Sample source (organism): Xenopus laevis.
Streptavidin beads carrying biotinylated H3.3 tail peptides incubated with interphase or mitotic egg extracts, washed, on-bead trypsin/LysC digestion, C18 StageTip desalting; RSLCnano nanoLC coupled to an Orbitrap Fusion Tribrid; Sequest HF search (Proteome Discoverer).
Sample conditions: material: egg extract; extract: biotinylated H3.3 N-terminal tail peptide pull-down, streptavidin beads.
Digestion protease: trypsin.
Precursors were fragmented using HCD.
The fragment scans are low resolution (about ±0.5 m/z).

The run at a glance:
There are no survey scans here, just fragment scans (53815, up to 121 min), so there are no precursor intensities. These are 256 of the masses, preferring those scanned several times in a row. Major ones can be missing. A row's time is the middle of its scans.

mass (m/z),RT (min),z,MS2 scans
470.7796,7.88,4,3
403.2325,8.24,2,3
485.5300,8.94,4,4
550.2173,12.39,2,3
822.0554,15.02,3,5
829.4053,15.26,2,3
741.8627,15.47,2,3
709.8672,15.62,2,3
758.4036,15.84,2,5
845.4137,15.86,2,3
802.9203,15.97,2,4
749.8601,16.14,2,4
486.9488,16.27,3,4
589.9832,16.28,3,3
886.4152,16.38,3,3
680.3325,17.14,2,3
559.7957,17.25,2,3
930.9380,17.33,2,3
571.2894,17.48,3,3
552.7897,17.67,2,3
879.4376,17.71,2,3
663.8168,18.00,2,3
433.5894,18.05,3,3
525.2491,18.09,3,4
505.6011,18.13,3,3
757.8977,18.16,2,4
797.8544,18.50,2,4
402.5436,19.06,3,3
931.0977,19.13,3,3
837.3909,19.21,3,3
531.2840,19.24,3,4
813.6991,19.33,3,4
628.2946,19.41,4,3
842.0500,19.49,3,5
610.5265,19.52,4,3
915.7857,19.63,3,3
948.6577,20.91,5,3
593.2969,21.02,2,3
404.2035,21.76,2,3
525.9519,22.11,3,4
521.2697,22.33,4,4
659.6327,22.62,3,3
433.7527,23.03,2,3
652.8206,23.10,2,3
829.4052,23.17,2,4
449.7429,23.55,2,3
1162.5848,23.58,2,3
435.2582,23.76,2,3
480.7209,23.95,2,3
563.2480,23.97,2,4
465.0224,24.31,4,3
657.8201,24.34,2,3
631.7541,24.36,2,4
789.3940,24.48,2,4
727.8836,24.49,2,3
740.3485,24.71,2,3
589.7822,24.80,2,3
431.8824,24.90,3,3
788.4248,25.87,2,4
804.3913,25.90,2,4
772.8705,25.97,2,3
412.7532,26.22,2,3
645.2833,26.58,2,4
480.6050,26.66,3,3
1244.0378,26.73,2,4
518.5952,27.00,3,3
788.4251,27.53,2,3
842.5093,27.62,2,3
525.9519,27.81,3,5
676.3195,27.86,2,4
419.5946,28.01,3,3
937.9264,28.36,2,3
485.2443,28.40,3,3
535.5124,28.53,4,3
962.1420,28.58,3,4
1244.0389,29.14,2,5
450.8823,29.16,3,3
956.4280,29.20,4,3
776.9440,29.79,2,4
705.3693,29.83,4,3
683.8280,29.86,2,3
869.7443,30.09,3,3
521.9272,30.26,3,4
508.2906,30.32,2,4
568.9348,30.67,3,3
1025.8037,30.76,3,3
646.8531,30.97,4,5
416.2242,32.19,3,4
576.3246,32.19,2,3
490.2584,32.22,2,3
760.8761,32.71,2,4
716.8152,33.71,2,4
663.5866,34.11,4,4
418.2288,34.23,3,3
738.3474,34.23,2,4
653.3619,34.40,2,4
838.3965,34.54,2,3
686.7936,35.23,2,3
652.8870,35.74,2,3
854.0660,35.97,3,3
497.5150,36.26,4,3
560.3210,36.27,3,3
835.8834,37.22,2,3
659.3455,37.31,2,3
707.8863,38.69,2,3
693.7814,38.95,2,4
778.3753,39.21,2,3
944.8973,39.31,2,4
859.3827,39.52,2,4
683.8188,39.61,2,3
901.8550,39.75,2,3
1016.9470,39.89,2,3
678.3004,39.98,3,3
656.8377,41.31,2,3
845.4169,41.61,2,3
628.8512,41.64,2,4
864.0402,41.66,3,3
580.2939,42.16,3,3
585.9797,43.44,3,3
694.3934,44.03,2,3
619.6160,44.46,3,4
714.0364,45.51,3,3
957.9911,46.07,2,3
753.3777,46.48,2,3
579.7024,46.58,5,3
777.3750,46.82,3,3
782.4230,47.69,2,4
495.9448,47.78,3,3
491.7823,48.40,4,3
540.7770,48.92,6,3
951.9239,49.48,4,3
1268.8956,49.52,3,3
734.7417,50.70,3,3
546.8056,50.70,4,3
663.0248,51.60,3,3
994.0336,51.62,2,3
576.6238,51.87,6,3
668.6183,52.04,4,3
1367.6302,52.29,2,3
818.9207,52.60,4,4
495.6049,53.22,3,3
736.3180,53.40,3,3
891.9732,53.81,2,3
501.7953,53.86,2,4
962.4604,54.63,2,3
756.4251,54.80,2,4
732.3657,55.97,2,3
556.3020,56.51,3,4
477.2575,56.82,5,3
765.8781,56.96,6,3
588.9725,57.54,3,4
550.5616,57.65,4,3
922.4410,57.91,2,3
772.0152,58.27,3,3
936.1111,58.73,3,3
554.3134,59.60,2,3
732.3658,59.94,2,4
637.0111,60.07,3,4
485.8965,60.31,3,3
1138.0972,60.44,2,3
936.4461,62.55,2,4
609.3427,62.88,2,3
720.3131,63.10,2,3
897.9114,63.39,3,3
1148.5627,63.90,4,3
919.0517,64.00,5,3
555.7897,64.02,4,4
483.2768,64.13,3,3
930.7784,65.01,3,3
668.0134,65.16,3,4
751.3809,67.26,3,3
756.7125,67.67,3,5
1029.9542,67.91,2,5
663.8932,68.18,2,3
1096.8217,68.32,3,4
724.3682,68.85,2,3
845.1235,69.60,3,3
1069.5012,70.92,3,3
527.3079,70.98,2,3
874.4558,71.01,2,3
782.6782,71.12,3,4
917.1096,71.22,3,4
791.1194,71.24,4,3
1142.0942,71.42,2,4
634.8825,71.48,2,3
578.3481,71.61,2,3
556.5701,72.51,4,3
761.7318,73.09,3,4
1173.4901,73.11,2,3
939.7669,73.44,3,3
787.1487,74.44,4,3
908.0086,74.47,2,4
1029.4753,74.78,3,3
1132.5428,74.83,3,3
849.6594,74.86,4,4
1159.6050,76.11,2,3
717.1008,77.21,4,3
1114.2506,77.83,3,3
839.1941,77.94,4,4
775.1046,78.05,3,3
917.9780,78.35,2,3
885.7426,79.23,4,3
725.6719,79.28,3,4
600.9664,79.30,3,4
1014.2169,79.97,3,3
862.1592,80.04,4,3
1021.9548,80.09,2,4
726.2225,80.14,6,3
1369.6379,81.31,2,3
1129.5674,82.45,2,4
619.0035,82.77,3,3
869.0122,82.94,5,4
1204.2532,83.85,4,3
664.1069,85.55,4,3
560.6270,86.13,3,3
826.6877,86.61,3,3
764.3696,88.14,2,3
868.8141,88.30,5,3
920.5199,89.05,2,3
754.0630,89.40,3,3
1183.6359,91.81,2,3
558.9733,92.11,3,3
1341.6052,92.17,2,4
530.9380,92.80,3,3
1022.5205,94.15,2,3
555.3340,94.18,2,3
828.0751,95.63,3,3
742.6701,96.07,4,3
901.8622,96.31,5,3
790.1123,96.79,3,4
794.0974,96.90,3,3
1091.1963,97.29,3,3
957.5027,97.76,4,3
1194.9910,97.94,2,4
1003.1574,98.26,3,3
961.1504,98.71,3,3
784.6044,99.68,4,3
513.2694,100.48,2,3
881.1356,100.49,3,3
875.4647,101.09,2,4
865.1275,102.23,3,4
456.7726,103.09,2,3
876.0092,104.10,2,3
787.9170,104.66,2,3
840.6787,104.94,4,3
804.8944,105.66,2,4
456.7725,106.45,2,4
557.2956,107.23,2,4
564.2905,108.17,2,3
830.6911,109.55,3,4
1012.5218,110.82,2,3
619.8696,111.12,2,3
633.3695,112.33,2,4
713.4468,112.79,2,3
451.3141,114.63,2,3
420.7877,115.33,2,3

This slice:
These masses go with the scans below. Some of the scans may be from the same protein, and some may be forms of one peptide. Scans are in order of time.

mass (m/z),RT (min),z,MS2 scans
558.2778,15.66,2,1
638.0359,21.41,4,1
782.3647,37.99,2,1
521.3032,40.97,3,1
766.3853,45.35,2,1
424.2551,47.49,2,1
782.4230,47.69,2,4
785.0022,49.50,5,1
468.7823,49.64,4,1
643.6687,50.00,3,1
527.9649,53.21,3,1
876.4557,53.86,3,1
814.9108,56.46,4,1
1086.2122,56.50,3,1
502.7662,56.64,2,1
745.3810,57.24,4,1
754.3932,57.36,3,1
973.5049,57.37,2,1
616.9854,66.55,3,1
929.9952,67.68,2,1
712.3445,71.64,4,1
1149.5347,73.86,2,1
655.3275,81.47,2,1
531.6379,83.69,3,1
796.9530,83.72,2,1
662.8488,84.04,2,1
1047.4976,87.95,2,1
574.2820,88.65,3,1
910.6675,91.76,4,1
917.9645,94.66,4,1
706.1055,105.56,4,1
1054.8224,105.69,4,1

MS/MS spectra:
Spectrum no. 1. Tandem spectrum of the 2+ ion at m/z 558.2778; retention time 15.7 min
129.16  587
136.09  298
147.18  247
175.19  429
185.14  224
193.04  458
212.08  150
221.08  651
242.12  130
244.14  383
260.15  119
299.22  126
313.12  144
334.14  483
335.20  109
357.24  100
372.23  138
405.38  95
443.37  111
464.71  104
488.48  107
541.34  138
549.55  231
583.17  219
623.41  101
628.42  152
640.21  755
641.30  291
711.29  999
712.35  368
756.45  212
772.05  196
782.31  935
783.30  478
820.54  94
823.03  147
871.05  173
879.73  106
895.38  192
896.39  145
Plausible peptides:
* GYLAAGSSYAR (confidence 0.99)
Assigned peaks: imm Y at 136.09, y1 at 175.19, a2 at 193.04, b2 at 221.08, b3 at 334.14, p-H2O 2+ at 549.55, y5 at 583.17, y6 at 640.21, y6 13C at 641.30, y7 at 711.29, y7 13C at 712.35, y8 at 782.31, y8 13C at 783.30, y9 at 895.38

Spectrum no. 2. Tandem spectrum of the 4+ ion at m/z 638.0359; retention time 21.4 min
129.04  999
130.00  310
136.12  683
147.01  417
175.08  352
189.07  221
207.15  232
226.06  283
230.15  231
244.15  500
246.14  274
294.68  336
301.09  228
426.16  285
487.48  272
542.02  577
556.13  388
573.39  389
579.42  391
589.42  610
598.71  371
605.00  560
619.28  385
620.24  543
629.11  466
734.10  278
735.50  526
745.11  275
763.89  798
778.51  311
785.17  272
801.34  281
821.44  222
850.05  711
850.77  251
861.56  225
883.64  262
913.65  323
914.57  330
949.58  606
Plausible peptides:
* GMTQAYAGAGDGSAGFHSGHFVHMR (confidence 0.90)
Assigned peaks: imm Y at 136.12, y1 at 175.08, b2 at 189.07, y3-NH3 or b9 2+ at 426.16, b14 2+ at 620.24, y13 2+ at 735.50, y14 2+ at 763.89, y15 2+ at 821.44, y16 2+ at 850.05, y7 at 883.64, y19 2+ at 949.58

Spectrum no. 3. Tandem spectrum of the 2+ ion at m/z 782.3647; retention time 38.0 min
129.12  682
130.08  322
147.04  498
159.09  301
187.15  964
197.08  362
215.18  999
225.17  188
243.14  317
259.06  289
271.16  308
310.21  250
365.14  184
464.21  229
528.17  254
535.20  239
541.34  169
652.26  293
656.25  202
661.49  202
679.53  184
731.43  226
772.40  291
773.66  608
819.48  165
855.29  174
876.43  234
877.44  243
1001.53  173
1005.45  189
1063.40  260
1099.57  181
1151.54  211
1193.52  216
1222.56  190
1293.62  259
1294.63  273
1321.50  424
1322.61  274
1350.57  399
Plausible peptides:
* EIEEDEYKAFYK (confidence 0.99)
Assigned peaks: y1-H2O at 129.12, y1 at 147.04, a2 at 215.18, b2-H2O at 225.17, b2 at 243.14, y2 at 310.21, y4 at 528.17, y10-H2O 2+ at 652.26, y5 at 656.25, y10 2+ at 661.49, p-H2O 2+ at 773.66, y6 at 819.48, y8 at 1063.40, y10 at 1321.50, y10 13C at 1322.61

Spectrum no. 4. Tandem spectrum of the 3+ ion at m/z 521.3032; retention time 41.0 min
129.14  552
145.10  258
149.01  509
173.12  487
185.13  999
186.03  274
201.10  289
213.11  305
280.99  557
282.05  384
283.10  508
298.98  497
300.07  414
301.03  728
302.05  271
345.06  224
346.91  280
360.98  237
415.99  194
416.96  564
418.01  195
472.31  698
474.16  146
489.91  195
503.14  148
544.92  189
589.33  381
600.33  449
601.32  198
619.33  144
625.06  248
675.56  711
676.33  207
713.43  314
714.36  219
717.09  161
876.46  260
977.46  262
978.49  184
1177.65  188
Plausible peptides:
* LVTAAETYIKPISR (confidence 0.99)
Assigned peaks: a2 at 185.13, b2 at 213.11, y11 3+ at 416.96, y4 at 472.31, y9-H2O 2+ at 544.92, y10 2+ at 589.33, y5 at 600.33, y5 13C at 601.32, y11 2+ at 625.06, y12 2+ at 675.56, y6 at 713.43, y7 at 876.46, y8 at 977.46, y8 13C at 978.49, y10 at 1177.65

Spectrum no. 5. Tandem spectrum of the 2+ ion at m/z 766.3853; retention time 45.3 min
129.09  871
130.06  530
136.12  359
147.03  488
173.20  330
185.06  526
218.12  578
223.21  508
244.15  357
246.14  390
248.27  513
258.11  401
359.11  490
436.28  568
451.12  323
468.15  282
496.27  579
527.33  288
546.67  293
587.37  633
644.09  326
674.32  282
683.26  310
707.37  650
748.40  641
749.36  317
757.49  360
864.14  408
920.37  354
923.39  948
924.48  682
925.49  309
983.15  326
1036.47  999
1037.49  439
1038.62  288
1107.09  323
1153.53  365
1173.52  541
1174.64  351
Plausible peptides:
* NMLHITDTGIGMTK (confidence 0.99)
Assigned peaks: y1-H2O at 129.09, y1 at 147.03, a2 at 218.12, b2 at 246.14, y2 at 248.27, b3 at 359.11, y4 at 436.28, a4 at 468.15, b4 at 496.27, y11 2+ at 587.37, y12 2+ at 644.09, y7 at 707.37, p-H2O 2+ at 757.49, y9 at 923.39, y9 13C at 924.48, y10 at 1036.47, y10 13C at 1037.49, b11 at 1153.53, y11 at 1173.52, y11 13C at 1174.64

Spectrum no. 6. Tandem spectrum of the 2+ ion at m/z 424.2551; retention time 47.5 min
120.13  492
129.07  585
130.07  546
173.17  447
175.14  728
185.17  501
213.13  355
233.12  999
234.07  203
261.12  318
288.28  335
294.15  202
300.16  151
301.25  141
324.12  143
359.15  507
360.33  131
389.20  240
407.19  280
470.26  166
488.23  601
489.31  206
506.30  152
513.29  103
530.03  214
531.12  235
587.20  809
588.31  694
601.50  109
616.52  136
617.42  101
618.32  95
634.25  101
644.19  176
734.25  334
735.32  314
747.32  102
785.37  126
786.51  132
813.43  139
Plausible peptides:
* LFVEALR (confidence 0.98)
Assigned peaks: imm F at 120.13, y1 at 175.14, a2 at 233.12, b2 at 261.12, y2 at 288.28, y5 2+ at 294.15, y3 at 359.15, y4-H2O at 470.26, y4 at 488.23, y5 at 587.20, y6 at 734.25

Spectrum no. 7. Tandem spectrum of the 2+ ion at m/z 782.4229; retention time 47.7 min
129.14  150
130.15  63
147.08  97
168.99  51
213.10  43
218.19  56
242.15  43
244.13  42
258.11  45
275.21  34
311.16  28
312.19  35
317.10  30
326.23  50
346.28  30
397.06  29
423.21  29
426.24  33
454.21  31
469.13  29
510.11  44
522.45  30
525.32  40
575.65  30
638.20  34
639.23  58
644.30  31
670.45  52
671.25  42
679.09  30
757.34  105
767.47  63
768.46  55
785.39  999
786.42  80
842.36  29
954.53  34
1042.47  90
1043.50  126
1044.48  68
Plausible peptides:
* HKMLQFDELFKK (confidence 0.40)
* other (confidence 0.60)
Assigned peaks: y1-H2O at 129.14, y1 at 147.08, y2-NH3 at 258.11, y2 at 275.21, b3 at 397.06, b4 at 510.11, b5 at 638.20, a6 at 757.34, b6-H2O at 767.47, b6 at 785.39, b6 13C at 786.42

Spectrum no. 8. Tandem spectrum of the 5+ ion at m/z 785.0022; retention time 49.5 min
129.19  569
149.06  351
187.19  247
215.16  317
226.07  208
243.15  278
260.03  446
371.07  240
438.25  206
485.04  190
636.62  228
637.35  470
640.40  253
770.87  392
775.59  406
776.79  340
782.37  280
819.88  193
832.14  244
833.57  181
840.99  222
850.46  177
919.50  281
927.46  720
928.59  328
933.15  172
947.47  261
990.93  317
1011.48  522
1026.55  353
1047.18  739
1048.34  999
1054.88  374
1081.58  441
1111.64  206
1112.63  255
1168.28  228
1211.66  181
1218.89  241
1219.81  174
Plausible peptides:
* MQQENMKPQEQLTLEPYERDHAVVVGIYRPPPK (confidence 0.90)
Assigned peaks: y1-H2O at 129.19, y2-H2O at 226.07, b2-NH3 at 243.15, b2 at 260.03, b3-NH3 at 371.07, y4 at 438.25, b14 2+ or y22 3+ at 850.46, y8 at 927.46, y8 13C at 928.59, b23 3+ at 933.15, y26 3+ at 1011.48, y9 at 1026.55, y18 2+ at 1047.18, y19 2+ at 1111.64, y20 2+ at 1168.28, y21 2+ at 1218.89

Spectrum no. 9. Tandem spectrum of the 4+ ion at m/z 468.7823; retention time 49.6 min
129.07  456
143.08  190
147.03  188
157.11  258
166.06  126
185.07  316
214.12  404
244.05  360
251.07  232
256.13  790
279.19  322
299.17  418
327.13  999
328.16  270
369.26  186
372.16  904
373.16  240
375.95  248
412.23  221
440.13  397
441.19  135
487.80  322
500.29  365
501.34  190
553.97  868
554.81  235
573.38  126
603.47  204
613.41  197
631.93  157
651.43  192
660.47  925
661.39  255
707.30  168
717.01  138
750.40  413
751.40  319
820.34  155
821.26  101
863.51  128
Plausible peptides:
* IAAAILGGVDQIHIKPGAK (confidence 0.99)
Assigned peaks: y1-H2O at 129.07, y1 at 147.03, a2 at 157.11, b2 at 185.07, b3 at 256.13, b4 at 327.13, y4 at 372.16, y4 13C at 373.16, y7 2+ at 375.95, a5 at 412.23, b5 at 440.13, y5 at 500.29, y10 2+ at 553.97, y11 2+ at 603.47, y6 at 613.41, y12 2+ at 631.93, y13-H2O 2+ at 651.43, y13 2+ at 660.47, y14 2+ at 717.01, y7 at 750.40, y8 at 863.51

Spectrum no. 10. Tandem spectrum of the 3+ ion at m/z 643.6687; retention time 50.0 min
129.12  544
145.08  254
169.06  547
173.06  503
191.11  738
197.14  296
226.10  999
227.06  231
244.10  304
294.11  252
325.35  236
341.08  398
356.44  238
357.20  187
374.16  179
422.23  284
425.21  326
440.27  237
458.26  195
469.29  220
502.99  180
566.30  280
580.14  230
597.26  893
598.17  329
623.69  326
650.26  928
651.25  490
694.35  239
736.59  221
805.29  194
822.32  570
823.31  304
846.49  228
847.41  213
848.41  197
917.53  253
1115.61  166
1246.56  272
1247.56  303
Plausible peptides:
* GAKPDQPQPPVMPQPVATA (confidence 0.99)
Assigned peaks: b2 or b3 2+ at 129.12, y2 at 191.11, y3-H2O at 244.10, y5-H2O at 440.27, y5 at 458.26, b5 at 469.29, b6 at 597.26, b6 13C at 598.17, b12 2+ at 623.69, b7 at 694.35, b14 2+ at 736.59, b8-NH3 at 805.29, b8 at 822.32, b8 13C at 823.31, b11 at 1115.61, b12 at 1246.56

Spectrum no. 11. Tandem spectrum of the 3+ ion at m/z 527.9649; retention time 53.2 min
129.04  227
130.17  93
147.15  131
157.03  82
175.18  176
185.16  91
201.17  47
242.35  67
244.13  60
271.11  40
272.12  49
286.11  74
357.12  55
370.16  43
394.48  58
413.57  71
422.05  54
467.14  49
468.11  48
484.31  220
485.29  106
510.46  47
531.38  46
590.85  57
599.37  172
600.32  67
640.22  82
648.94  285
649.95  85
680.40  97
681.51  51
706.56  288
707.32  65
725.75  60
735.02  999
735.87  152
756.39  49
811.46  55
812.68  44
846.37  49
Plausible peptides:
* IGDVTERMPVPVIR (confidence 0.99)
Assigned peaks: y1-H2O at 157.03, y1 at 175.18, y2-NH3 at 271.11, b3 at 286.11, y3-NH3 at 370.16, y4 or y8 2+ at 484.31, y10 2+ at 599.37, y11 2+ at 648.94, y6 at 680.40, y6 13C at 681.51, y12 2+ at 706.56, y13 2+ at 735.02, y7 at 811.46

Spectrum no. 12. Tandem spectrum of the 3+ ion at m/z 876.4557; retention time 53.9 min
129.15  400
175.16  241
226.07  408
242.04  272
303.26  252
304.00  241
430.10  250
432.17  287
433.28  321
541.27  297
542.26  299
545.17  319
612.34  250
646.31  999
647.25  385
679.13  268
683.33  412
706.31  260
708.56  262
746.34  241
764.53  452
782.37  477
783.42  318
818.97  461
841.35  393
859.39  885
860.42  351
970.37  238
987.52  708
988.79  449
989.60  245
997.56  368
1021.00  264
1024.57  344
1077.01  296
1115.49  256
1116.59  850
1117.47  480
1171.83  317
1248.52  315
Plausible peptides:
* AAVKELAVQNQDLMEQNVTLQER (confidence 0.99)
Assigned peaks: y1 at 175.16, b3 at 242.04, y2 at 304.00, y7 2+ at 430.10, y3 at 432.17, y4 at 545.17, b6 at 612.34, y5 at 646.31, y5 13C at 647.25, b7 at 683.33, b8 at 782.37, y7 at 859.39, y7 13C at 860.42, y8-NH3 at 970.37, y8 at 987.52, b10 at 1024.57, y9 at 1116.59, y9 13C at 1117.47

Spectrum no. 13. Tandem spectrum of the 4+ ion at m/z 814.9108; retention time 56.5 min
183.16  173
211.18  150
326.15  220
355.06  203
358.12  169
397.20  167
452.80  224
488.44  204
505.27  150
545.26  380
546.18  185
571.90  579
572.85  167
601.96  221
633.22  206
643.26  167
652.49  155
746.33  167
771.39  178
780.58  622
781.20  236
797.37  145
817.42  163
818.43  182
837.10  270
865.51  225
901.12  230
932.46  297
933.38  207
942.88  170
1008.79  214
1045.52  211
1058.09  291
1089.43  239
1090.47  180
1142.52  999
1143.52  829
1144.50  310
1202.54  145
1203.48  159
Plausible peptides:
* HTHVQDGEAGGITQQIGATNVPLDAIQEQTK (confidence 0.99)
Assigned peaks: a2 at 211.18, b3-H2O or y3-H2O at 358.12, b8 2+ at 452.80, b9 2+ at 488.44, y4 at 505.27, b11 2+ at 545.26, y10 2+ at 571.90, b12 2+ at 601.96, y5 at 633.22, b13 2+ at 652.49, y6 at 746.33, b15-H2O 2+ at 771.39, b15 2+ at 780.58, y7 at 817.42, b16 2+ at 837.10, b17 2+ at 865.51, b18 2+ at 901.12, y8 at 932.46, y8 13C at 933.38, b19-NH3 2+ or b19-H2O 2+ at 942.88, b20 2+ at 1008.79, y9 at 1045.52, b21 2+ at 1058.09, b11 at 1089.43, b11 13C at 1090.47, y10 at 1142.52, y10 13C at 1143.52, b12 at 1202.54

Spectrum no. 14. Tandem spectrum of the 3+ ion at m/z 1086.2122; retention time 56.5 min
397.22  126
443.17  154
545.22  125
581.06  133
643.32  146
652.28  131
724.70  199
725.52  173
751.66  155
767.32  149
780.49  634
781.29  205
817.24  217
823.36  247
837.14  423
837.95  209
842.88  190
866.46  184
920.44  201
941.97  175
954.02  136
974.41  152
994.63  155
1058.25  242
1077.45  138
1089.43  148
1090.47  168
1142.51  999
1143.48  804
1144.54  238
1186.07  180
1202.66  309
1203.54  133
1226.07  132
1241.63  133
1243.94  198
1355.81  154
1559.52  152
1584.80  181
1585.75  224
Same neutral mass as scan 13, at another charge and at about the same time. The peaks in common include scan 13's b11 2+, b12, b13 2+, b15 2+, b16 2+, b21 2+, y7 and y10.
Plausible peptides:
* HTHVQDGEAGGITQQIGATNVPLDAIQEQTK (confidence 0.90)
Assigned peaks: b11 2+ at 545.22, b13 2+ at 652.28, b15 2+ at 780.49, y7 at 817.24, b16 2+ at 837.14, b21 2+ at 1058.25, b11 at 1089.43, y10 at 1142.51, y10 13C at 1143.48, b12 at 1202.66, b12 13C at 1203.54, y11 or y24 2+ at 1241.63, y12 at 1355.81, b15 at 1559.52, y15 at 1584.80

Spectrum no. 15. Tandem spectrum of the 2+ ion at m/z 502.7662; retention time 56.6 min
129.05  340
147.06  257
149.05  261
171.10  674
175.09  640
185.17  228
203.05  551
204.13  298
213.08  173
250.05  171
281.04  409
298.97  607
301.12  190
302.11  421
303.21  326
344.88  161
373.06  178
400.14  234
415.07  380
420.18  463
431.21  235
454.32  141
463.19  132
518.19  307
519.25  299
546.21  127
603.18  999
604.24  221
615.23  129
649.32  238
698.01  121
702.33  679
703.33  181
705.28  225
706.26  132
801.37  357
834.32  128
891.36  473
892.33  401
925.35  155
Plausible peptides:
* LGEWVGLCK (confidence 0.99)
Assigned peaks: y1-H2O at 129.05, y1 at 147.06, b2 at 171.10, y2 at 250.05, y4 at 420.18, y5 at 519.25, y6 at 705.28, y6 13C at 706.26, y7 at 834.32, y8 at 891.36

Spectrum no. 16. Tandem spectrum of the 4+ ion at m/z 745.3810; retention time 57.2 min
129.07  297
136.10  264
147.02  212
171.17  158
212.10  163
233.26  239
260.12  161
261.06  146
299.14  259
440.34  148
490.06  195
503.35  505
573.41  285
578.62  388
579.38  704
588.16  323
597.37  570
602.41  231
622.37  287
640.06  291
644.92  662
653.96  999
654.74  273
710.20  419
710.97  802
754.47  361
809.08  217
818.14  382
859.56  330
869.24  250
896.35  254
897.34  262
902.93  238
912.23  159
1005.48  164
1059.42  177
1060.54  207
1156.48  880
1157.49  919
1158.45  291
Plausible peptides:
* LRGNEVQAHSTLLSQTSPYNDMYIIK (confidence 0.90)
Assigned peaks: y1-H2O at 129.07, imm Y at 136.10, y1 at 147.02, y2 at 260.12, a3 at 299.14, b9 2+ or b14 3+ at 503.35, b11 2+ at 597.37, y10 2+ at 622.37, b12 2+ at 653.96, b13 2+ at 710.20, b15 2+ at 818.14, b16-H2O 2+ at 859.56, y7 at 896.35, b17-H2O 2+ at 902.93, b17 2+ at 912.23, b9 at 1005.48, y8 at 1059.42, y9 at 1156.48

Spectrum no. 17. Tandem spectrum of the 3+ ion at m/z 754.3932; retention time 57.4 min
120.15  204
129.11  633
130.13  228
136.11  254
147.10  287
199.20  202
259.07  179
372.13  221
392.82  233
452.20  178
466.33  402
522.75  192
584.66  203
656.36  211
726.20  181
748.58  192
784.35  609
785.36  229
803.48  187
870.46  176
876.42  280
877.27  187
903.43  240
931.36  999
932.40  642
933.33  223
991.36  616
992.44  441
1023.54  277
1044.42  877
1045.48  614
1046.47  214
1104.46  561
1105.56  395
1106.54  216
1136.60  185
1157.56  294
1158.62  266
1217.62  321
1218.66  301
Plausible peptides:
* EGRPSGEAFIILDTEEELKK (confidence 0.90)
Assigned peaks: imm F at 120.15, y1-H2O at 129.11, y1 at 147.10, y4 2+ at 259.07, b8 2+ at 392.82, b9 2+ at 466.33, b10 2+ at 522.75, p-H2O 3+ at 748.58, b8 at 784.35, b8 13C at 785.36, y7 at 876.42, y7 13C at 877.27, a9 at 903.43, b9 at 931.36, b9 13C at 932.40, y8 at 991.36, y8 13C at 992.44, b10 at 1044.42, b10 13C at 1045.48, y9 at 1104.46, y9 13C at 1105.56, b11 at 1157.56, b11 13C at 1158.62, y10 at 1217.62, y10 13C at 1218.66

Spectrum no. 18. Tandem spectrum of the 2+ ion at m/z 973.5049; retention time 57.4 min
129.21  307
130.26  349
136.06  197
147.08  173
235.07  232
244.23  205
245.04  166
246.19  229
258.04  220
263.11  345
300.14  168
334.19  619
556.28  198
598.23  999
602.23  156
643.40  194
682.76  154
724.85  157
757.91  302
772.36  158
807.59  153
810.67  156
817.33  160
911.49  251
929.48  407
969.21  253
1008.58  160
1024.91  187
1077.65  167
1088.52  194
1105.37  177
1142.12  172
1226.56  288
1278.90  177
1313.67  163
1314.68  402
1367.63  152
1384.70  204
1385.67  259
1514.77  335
Plausible peptides:
* VYAVEASSMAQHAELLVK (confidence 0.99)
Assigned peaks: y1-H2O at 129.21, imm Y at 136.06, y1 at 147.08, a2 at 235.07, y2 at 246.19, b2 at 263.11, b3 at 334.19, y9 at 1008.58, y11 at 1226.56, y12 at 1313.67, y13-NH3 at 1367.63, y13 at 1384.70

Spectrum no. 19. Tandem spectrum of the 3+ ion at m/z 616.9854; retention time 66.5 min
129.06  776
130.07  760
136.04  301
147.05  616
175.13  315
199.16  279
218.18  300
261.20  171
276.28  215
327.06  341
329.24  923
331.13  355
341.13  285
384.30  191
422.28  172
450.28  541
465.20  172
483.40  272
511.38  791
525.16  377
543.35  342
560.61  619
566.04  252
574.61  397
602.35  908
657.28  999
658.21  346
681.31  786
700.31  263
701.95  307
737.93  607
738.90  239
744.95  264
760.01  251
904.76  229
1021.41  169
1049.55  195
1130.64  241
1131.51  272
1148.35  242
Plausible peptides:
* MQAAVMKGTRDTAQAAAK (confidence 0.40)
* other (confidence 0.60)
Assigned peaks: y1-H2O at 129.06, y1 at 147.05, y2 at 218.18, b3 at 331.13, b4-H2O at 384.30, y13 3+ at 450.28, y14 3+ or b5-H2O at 483.40, b13 2+ at 681.31, y15 2+ at 760.01

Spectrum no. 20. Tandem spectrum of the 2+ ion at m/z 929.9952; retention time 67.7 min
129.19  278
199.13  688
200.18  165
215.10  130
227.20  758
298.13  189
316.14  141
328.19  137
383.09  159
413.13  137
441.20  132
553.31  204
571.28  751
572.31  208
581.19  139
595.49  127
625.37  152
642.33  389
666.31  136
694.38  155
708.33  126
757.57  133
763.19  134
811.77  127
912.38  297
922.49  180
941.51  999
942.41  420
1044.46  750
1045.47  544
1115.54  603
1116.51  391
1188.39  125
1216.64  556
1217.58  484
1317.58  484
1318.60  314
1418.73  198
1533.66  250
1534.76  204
Plausible peptides:
* LIVDTTTACPSDAPIITK (confidence 0.99)
Assigned peaks: y1-H2O at 129.19, a2 at 199.13, b2 at 227.20, a3 at 298.13, a4 at 413.13, b4 at 441.20, y5-H2O at 553.31, y5 at 571.28, y5 13C at 572.31, b6-H2O or y6-NH3 at 625.37, y6 at 642.33, y7 at 757.57, y9 at 941.51, y9 13C at 942.41, y10 at 1044.46, y10 13C at 1045.47, y11 at 1115.54, y11 13C at 1116.51, y12 at 1216.64, y13 at 1317.58, y13 13C at 1318.60, y14 at 1418.73, y15 at 1533.66, y15 13C at 1534.76

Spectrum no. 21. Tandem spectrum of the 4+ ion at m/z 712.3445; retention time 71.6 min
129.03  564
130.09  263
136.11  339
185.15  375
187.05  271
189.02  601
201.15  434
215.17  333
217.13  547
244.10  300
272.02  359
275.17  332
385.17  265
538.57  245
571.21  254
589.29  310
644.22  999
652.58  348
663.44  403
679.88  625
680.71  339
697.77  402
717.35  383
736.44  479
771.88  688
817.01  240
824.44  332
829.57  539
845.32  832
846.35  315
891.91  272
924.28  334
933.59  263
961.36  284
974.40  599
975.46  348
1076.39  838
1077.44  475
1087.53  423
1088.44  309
Plausible peptides:
* SEESAKDDVDLDALAAEIEGAGAAKDQK (confidence 0.99)
Assigned peaks: y1-H2O at 129.03, a2 at 189.02, b2 at 217.13, y2 at 275.17, b10 2+ at 538.57, y5-H2O at 571.21, y5 at 589.29, y14 2+ at 679.88, y7 at 717.35, y15 2+ at 736.44, y16 2+ at 771.88, y17 2+ at 829.57, y9 at 845.32, y9 13C at 846.35, b9 at 961.36, y10 at 974.40, y10 13C at 975.46, b10 at 1076.39, b10 13C at 1077.44, y11 at 1087.53, y11 13C at 1088.44

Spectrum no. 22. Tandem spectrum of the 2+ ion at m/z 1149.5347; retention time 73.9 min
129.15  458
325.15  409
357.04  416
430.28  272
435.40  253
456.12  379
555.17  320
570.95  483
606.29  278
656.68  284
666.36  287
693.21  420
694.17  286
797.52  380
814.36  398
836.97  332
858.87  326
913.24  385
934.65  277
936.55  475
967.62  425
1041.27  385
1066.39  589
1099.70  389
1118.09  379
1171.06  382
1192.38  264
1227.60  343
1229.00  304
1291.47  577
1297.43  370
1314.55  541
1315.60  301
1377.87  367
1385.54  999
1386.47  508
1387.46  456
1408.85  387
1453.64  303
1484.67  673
Plausible peptides:
* LTQSPCALVASQYGWSGNMER (confidence 0.99)
Assigned peaks: b3-H2O at 325.15, b4 at 430.28, y3 at 435.40, y5 at 606.29, y6 at 693.21, b8 at 814.36, y17 2+ at 934.65, y8 at 936.55, y10 at 1227.60, y11 at 1314.55, y11 13C at 1315.60, y12 at 1385.54, y12 13C at 1386.47, y13 at 1484.67

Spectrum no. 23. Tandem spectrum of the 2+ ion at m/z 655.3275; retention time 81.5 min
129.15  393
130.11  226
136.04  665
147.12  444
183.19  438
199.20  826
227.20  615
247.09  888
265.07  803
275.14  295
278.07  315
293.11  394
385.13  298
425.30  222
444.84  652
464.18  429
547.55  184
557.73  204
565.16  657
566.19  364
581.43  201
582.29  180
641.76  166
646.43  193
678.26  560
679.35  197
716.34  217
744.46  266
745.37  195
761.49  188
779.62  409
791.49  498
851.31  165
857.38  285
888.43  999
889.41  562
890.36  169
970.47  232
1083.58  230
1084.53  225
Plausible peptides:
* EYEPLLTWMK (confidence 0.99)
Assigned peaks: y1-H2O at 129.15, imm Y at 136.04, y1 at 147.12, a2 at 265.07, b2-H2O at 275.14, y2 at 278.07, b2 at 293.11, y7 2+ at 444.84, y3 at 464.18, y4 at 565.16, p-H2O 2+ at 646.43, y5 at 678.26, y5 13C at 679.35, y6 at 791.49, y7 at 888.43, y7 13C at 889.41

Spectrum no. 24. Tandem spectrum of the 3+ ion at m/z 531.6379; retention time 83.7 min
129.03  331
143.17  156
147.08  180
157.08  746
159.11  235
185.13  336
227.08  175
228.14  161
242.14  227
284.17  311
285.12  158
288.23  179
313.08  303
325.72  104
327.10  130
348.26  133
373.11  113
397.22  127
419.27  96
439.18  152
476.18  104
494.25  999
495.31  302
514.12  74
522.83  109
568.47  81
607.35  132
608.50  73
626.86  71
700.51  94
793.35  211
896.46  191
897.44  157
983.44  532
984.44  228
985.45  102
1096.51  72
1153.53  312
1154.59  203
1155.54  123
Plausible peptides:
* LAGVVGLSCWLPLHK (confidence 0.99)
Assigned peaks: y1-H2O at 129.03, y1 at 147.08, a2 at 157.08, imm W at 159.11, b2 at 185.13, b3 at 242.14, y2 at 284.17, y3 at 397.22, y4-H2O at 476.18, y4 at 494.25, y4 13C at 495.31, y10-H2O 2+ at 568.47, y5 at 607.35, y11 2+ at 626.86, y6 at 793.35, y7 at 896.46, y8 at 983.44, y8 13C at 984.44, y9 at 1096.51, y10 at 1153.53, y10 13C at 1154.59

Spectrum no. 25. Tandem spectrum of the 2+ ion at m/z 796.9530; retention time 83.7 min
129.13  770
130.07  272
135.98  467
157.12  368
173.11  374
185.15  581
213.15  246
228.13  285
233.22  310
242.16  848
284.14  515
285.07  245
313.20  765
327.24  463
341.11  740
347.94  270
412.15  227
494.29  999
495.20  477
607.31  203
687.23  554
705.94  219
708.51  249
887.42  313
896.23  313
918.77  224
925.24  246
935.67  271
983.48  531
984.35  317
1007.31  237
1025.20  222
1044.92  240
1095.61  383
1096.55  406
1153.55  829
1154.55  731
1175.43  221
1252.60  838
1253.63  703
Same neutral mass as scan 24, in a different charge state and at about the same time. Recurring here: that scan's b2, b3, y2, y4, y5, y8, y9 and y10.
Plausible peptides:
* LAGVVGLSCWLPLHK (confidence 0.99)
Assigned peaks: y1-H2O at 129.13, a2 at 157.12, b2 at 185.15, b3 at 242.16, y2 at 284.14, a4 at 313.20, b4 at 341.11, a5 at 412.15, y4 at 494.29, y5 at 607.31, y8 at 983.48, y8 13C at 984.35, y9 at 1096.55, y10 at 1153.55, y10 13C at 1154.55, y11 at 1252.60, y11 13C at 1253.63

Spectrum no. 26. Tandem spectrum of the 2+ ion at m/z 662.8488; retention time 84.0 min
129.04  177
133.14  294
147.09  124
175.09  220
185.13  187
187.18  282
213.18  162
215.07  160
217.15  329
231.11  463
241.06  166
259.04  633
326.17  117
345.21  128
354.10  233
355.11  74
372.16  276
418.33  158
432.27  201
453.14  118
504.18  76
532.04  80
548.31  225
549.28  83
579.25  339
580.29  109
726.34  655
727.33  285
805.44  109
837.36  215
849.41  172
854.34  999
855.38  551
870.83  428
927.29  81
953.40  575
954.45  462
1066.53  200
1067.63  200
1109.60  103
Plausible peptides:
* EEIVQFFSGLR (confidence 0.99)
Assigned peaks: y1 at 175.09, a2 at 231.11, b2-H2O at 241.06, b2 at 259.04, y3 at 345.21, b3-H2O at 354.10, b3-H2O 13C at 355.11, b3 at 372.16, y4 at 432.27, b4-H2O at 453.14, y5 at 579.25, y5 13C at 580.29, y6 at 726.34, y6 13C at 727.33, y7-NH3 at 837.36, y7 at 854.34, y7 13C at 855.38, y8 at 953.40, y9 at 1066.53

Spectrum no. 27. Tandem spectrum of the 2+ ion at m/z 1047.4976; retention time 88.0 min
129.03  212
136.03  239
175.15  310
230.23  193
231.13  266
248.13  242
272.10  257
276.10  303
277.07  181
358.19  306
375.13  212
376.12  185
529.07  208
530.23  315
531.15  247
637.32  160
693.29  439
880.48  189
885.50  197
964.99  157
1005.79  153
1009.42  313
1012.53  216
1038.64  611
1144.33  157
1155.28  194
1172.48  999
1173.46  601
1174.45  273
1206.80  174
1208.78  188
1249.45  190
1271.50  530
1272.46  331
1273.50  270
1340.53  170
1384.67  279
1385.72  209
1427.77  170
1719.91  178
Plausible peptides:
* QFVGDYLVYENEVTFDR (confidence 0.99)
Assigned peaks: imm Y at 136.03, y1 at 175.15, a2 at 248.13, y2-H2O at 272.10, b2 at 276.10, b3-NH3 at 358.19, b3 at 375.13, b5-H2O at 529.07, b5-NH3 at 530.23, y5 at 637.32, b6-NH3 or y11 2+ at 693.29, y7 at 880.48, y8 at 1009.42, p-H2O 2+ at 1038.64, y9 at 1172.48, y9 13C at 1173.46, y10 at 1271.50, y10 13C at 1272.46, y11 at 1384.67, y11 13C at 1385.72, y14 at 1719.91

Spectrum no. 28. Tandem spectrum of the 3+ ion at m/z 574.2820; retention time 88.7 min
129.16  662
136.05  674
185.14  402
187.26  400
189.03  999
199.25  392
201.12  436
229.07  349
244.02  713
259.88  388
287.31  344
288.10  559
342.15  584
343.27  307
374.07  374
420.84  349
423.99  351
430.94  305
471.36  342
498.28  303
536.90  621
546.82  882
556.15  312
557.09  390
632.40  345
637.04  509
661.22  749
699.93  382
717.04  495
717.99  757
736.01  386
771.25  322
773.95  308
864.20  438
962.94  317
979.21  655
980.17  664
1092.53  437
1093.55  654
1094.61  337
Plausible peptides:
* MGVLDLLDEECKMPK (confidence 0.99)
Assigned peaks: b2 at 189.03, y2 at 244.02, b3 at 288.10, y9 2+ at 546.82, y11 2+ at 661.22, y7 at 864.20, y8 at 979.21, y9 at 1092.53

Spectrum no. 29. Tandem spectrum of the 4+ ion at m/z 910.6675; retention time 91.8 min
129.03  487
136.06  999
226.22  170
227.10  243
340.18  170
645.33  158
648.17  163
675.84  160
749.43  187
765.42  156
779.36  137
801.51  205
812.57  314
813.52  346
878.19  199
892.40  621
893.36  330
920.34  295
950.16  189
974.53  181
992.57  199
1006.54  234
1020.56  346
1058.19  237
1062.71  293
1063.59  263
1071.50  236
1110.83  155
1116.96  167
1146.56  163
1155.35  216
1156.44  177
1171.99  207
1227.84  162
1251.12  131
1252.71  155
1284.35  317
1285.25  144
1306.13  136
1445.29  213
Plausible peptides: unknown

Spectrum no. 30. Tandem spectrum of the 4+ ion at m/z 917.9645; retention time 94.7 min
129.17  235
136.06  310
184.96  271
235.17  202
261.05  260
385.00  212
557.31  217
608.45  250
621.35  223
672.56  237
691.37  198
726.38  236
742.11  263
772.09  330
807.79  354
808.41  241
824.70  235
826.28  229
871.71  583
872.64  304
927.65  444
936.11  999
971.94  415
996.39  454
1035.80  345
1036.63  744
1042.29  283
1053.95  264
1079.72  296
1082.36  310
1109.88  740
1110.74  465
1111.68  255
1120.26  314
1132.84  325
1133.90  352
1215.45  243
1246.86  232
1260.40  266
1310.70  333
Plausible peptides:
* MEEIGEHVAPSEAAFSLEQAQAAAERLGYPVLVR (confidence 0.90)
Assigned peaks: imm Y at 136.06, b2 at 261.05, y12 2+ at 672.56, b14 2+ at 726.38, y14 2+ at 772.09, y15 2+ at 807.79, b7-H2O at 808.41, b7 at 826.28, y16 2+ at 871.71, y17 2+ at 936.11, b9 at 996.39, y19 2+ at 1035.80, y20 2+ at 1109.88, b32 3+ at 1132.84

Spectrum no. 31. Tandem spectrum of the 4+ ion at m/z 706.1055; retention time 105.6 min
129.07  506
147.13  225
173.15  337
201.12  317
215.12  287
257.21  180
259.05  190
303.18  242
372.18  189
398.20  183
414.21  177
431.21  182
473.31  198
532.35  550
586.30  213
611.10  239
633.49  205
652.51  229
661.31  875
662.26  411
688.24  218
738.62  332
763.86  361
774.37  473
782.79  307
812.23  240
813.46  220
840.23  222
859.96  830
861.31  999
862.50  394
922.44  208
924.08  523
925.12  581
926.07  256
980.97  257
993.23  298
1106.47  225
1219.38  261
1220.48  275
Plausible peptides:
* KQDFDEDDILKELEELSLETQGVK (confidence 0.99)
Assigned peaks: y1-H2O or b2 2+ at 129.07, y1 at 147.13, b2 at 257.21, y3 at 303.18, b3 at 372.18, y4-NH3 at 414.21, y4 at 431.21, y5 at 532.35, y6 at 661.31, y6 13C at 662.26, y7 at 774.37, b14 2+ at 859.96, y8 at 861.31, y8 13C at 862.50, b15 2+ at 924.08, b16 2+ at 980.97, b8 at 993.23, b9 at 1106.47, b10 at 1219.38

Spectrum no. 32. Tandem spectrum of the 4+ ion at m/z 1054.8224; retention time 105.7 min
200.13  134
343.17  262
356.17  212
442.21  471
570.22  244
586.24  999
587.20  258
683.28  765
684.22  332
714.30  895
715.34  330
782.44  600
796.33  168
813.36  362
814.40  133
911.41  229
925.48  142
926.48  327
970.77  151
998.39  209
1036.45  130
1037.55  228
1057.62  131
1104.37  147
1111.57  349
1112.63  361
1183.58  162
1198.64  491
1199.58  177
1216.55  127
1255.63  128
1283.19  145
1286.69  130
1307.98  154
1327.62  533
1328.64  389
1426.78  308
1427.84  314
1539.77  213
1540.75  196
Plausible peptides: none found

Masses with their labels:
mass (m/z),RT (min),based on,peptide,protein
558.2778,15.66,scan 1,GYLAAGSSYAR,TATA-binding protein interacting (TIP20) domain-containing protein (A0A974DDC4)
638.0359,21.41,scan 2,GMTQAYAGAGDGSAGFHSGHFVHMR,a variant or close relative of hnrnph3.S
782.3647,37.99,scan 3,EIEEDEYKAFYK,Endoplasmin (A0A974DD77)
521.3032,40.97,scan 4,LVTAAETYIKPISR,Unconventional myosin-Va (A0A974D852)
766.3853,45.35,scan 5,NMLHITDTGIGMTK,Endoplasmin (A0A974DD77)
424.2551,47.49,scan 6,LFVEALR,Multifunctional protein CAD (A0A974CX63)
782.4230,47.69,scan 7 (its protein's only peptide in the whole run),HKMLQFDELFKK (only a guess),"Alpha-N-acetylgalactosaminide alpha-2,6-sialyltransferase 5 (A0A974HP51), if the peptide is right (rests on one peptide)"
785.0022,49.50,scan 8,MQQENMKPQEQLTLEPYERDHAVVVGIYRPPPK,fbl.L
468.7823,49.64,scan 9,IAAAILGGVDQIHIKPGAK,fbl.L
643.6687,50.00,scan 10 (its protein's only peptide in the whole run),GAKPDQPQPPVMPQPVATA,rps3-b (rests on one peptide)
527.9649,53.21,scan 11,IGDVTERMPVPVIR,"Fumarate hydratase, mitochondrial (A0A8J1KT42)"
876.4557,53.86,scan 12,AAVKELAVQNQDLMEQNVTLQER,cep85.S
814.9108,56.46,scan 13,HTHVQDGEAGGITQQIGATNVPLDAIQEQTK,Eukaryotic translation initiation factor 5B (A0A8J1MFI4)
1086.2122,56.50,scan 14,HTHVQDGEAGGITQQIGATNVPLDAIQEQTK,Eukaryotic translation initiation factor 5B (A0A8J1MFI4)
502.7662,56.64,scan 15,LGEWVGLCK,rps12.L
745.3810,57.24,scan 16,LRGNEVQAHSTLLSQTSPYNDMYIIK,cep85.S
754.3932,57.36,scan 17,EGRPSGEAFIILDTEEELKK,hnrnph3.S
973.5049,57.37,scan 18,VYAVEASSMAQHAELLVK,carm1
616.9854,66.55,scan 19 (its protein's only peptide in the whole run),MQAAVMKGTRDTAQAAAK (only a guess),"dnpep.L, if the peptide is right (rests on one peptide)"
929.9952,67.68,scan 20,LIVDTTTACPSDAPIITK,zpy1.L
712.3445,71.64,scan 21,SEESAKDDVDLDALAAEIEGAGAAKDQK,Eukaryotic translation initiation factor 5B (A0A8J1MFI4)
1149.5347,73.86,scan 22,LTQSPCALVASQYGWSGNMER,Endoplasmin (A0A974DD77)
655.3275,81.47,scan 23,EYEPLLTWMK,Endoplasmin (A0A974DD77)
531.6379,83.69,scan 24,LAGVVGLSCWLPLHK,lypla2.S
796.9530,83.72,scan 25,LAGVVGLSCWLPLHK,lypla2.S
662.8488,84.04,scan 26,EEIVQFFSGLR,hnrnph3.S
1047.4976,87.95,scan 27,QFVGDYLVYENEVTFDR,zpy1.L
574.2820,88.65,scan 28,MGVLDLLDEECKMPK,Unconventional myosin-Va (A0A974D852)
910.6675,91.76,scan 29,no label,-
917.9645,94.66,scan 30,MEEIGEHVAPSEAAFSLEQAQAAAERLGYPVLVR,Multifunctional protein CAD (A0A974CX63)
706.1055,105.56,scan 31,KQDFDEDDILKELEELSLETQGVK,Eukaryotic translation initiation factor 5B (A0A8J1MFI4)
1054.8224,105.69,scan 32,no label,-

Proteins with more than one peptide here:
- Scans 2, 17 and 26: 3 peptides of Heterogeneous nuclear ribonucleoprotein H3 isoform X1 (hnrnph3.S, A0A1L8FER8) or of its close relatives.
- Scans 3, 5, 22 and 23: 4 peptides of Endoplasmin (XELAEV_18017384mg, A0A974DD77). These scans cover residues 143-156, 348-359, 613-622 and 639-659 of its 843 residues.
- Scans 4 and 28: 2 peptides of Unconventional myosin-Va (XELAEV_18020637mg, A0A974D852). These scans cover residues 380-393 and 503-517 of its 1825 residues.
- Scans 6 and 30: 2 peptides of Multifunctional protein CAD (XELAEV_18028448mg, A0A974CX63). These scans cover residues 526-559 and 1444-1450 of its 2232 residues.
- Scans 8 and 9: 2 peptides of rRNA 2'-O-methyltransferase fibrillarin (fbl.L, A0A8J0T448). These scans cover residues 153-171 and 295-327 of its 330 residues.
- Scans 12 and 16: 2 peptides of Centrosomal protein 85kDa S homeolog (cep85.S, A0A8J0Q356). These scans cover residues 295-320 and 579-601 of its 711 residues.
- Scans 13, 14, 21 and 31: 3 peptides of Eukaryotic translation initiation factor 5B (LOC108709719, A0A8J1MFI4). These scans cover residues 9-36, 46-69 and 648-678 of its 1215 residues.
- Scans 20 and 27: 2 peptides of Uncharacterized protein zpy1.L isoform X1 (zpy1.L, A0A8J0USK1). These scans cover residues 252-269 and 662-678 of its 947 residues.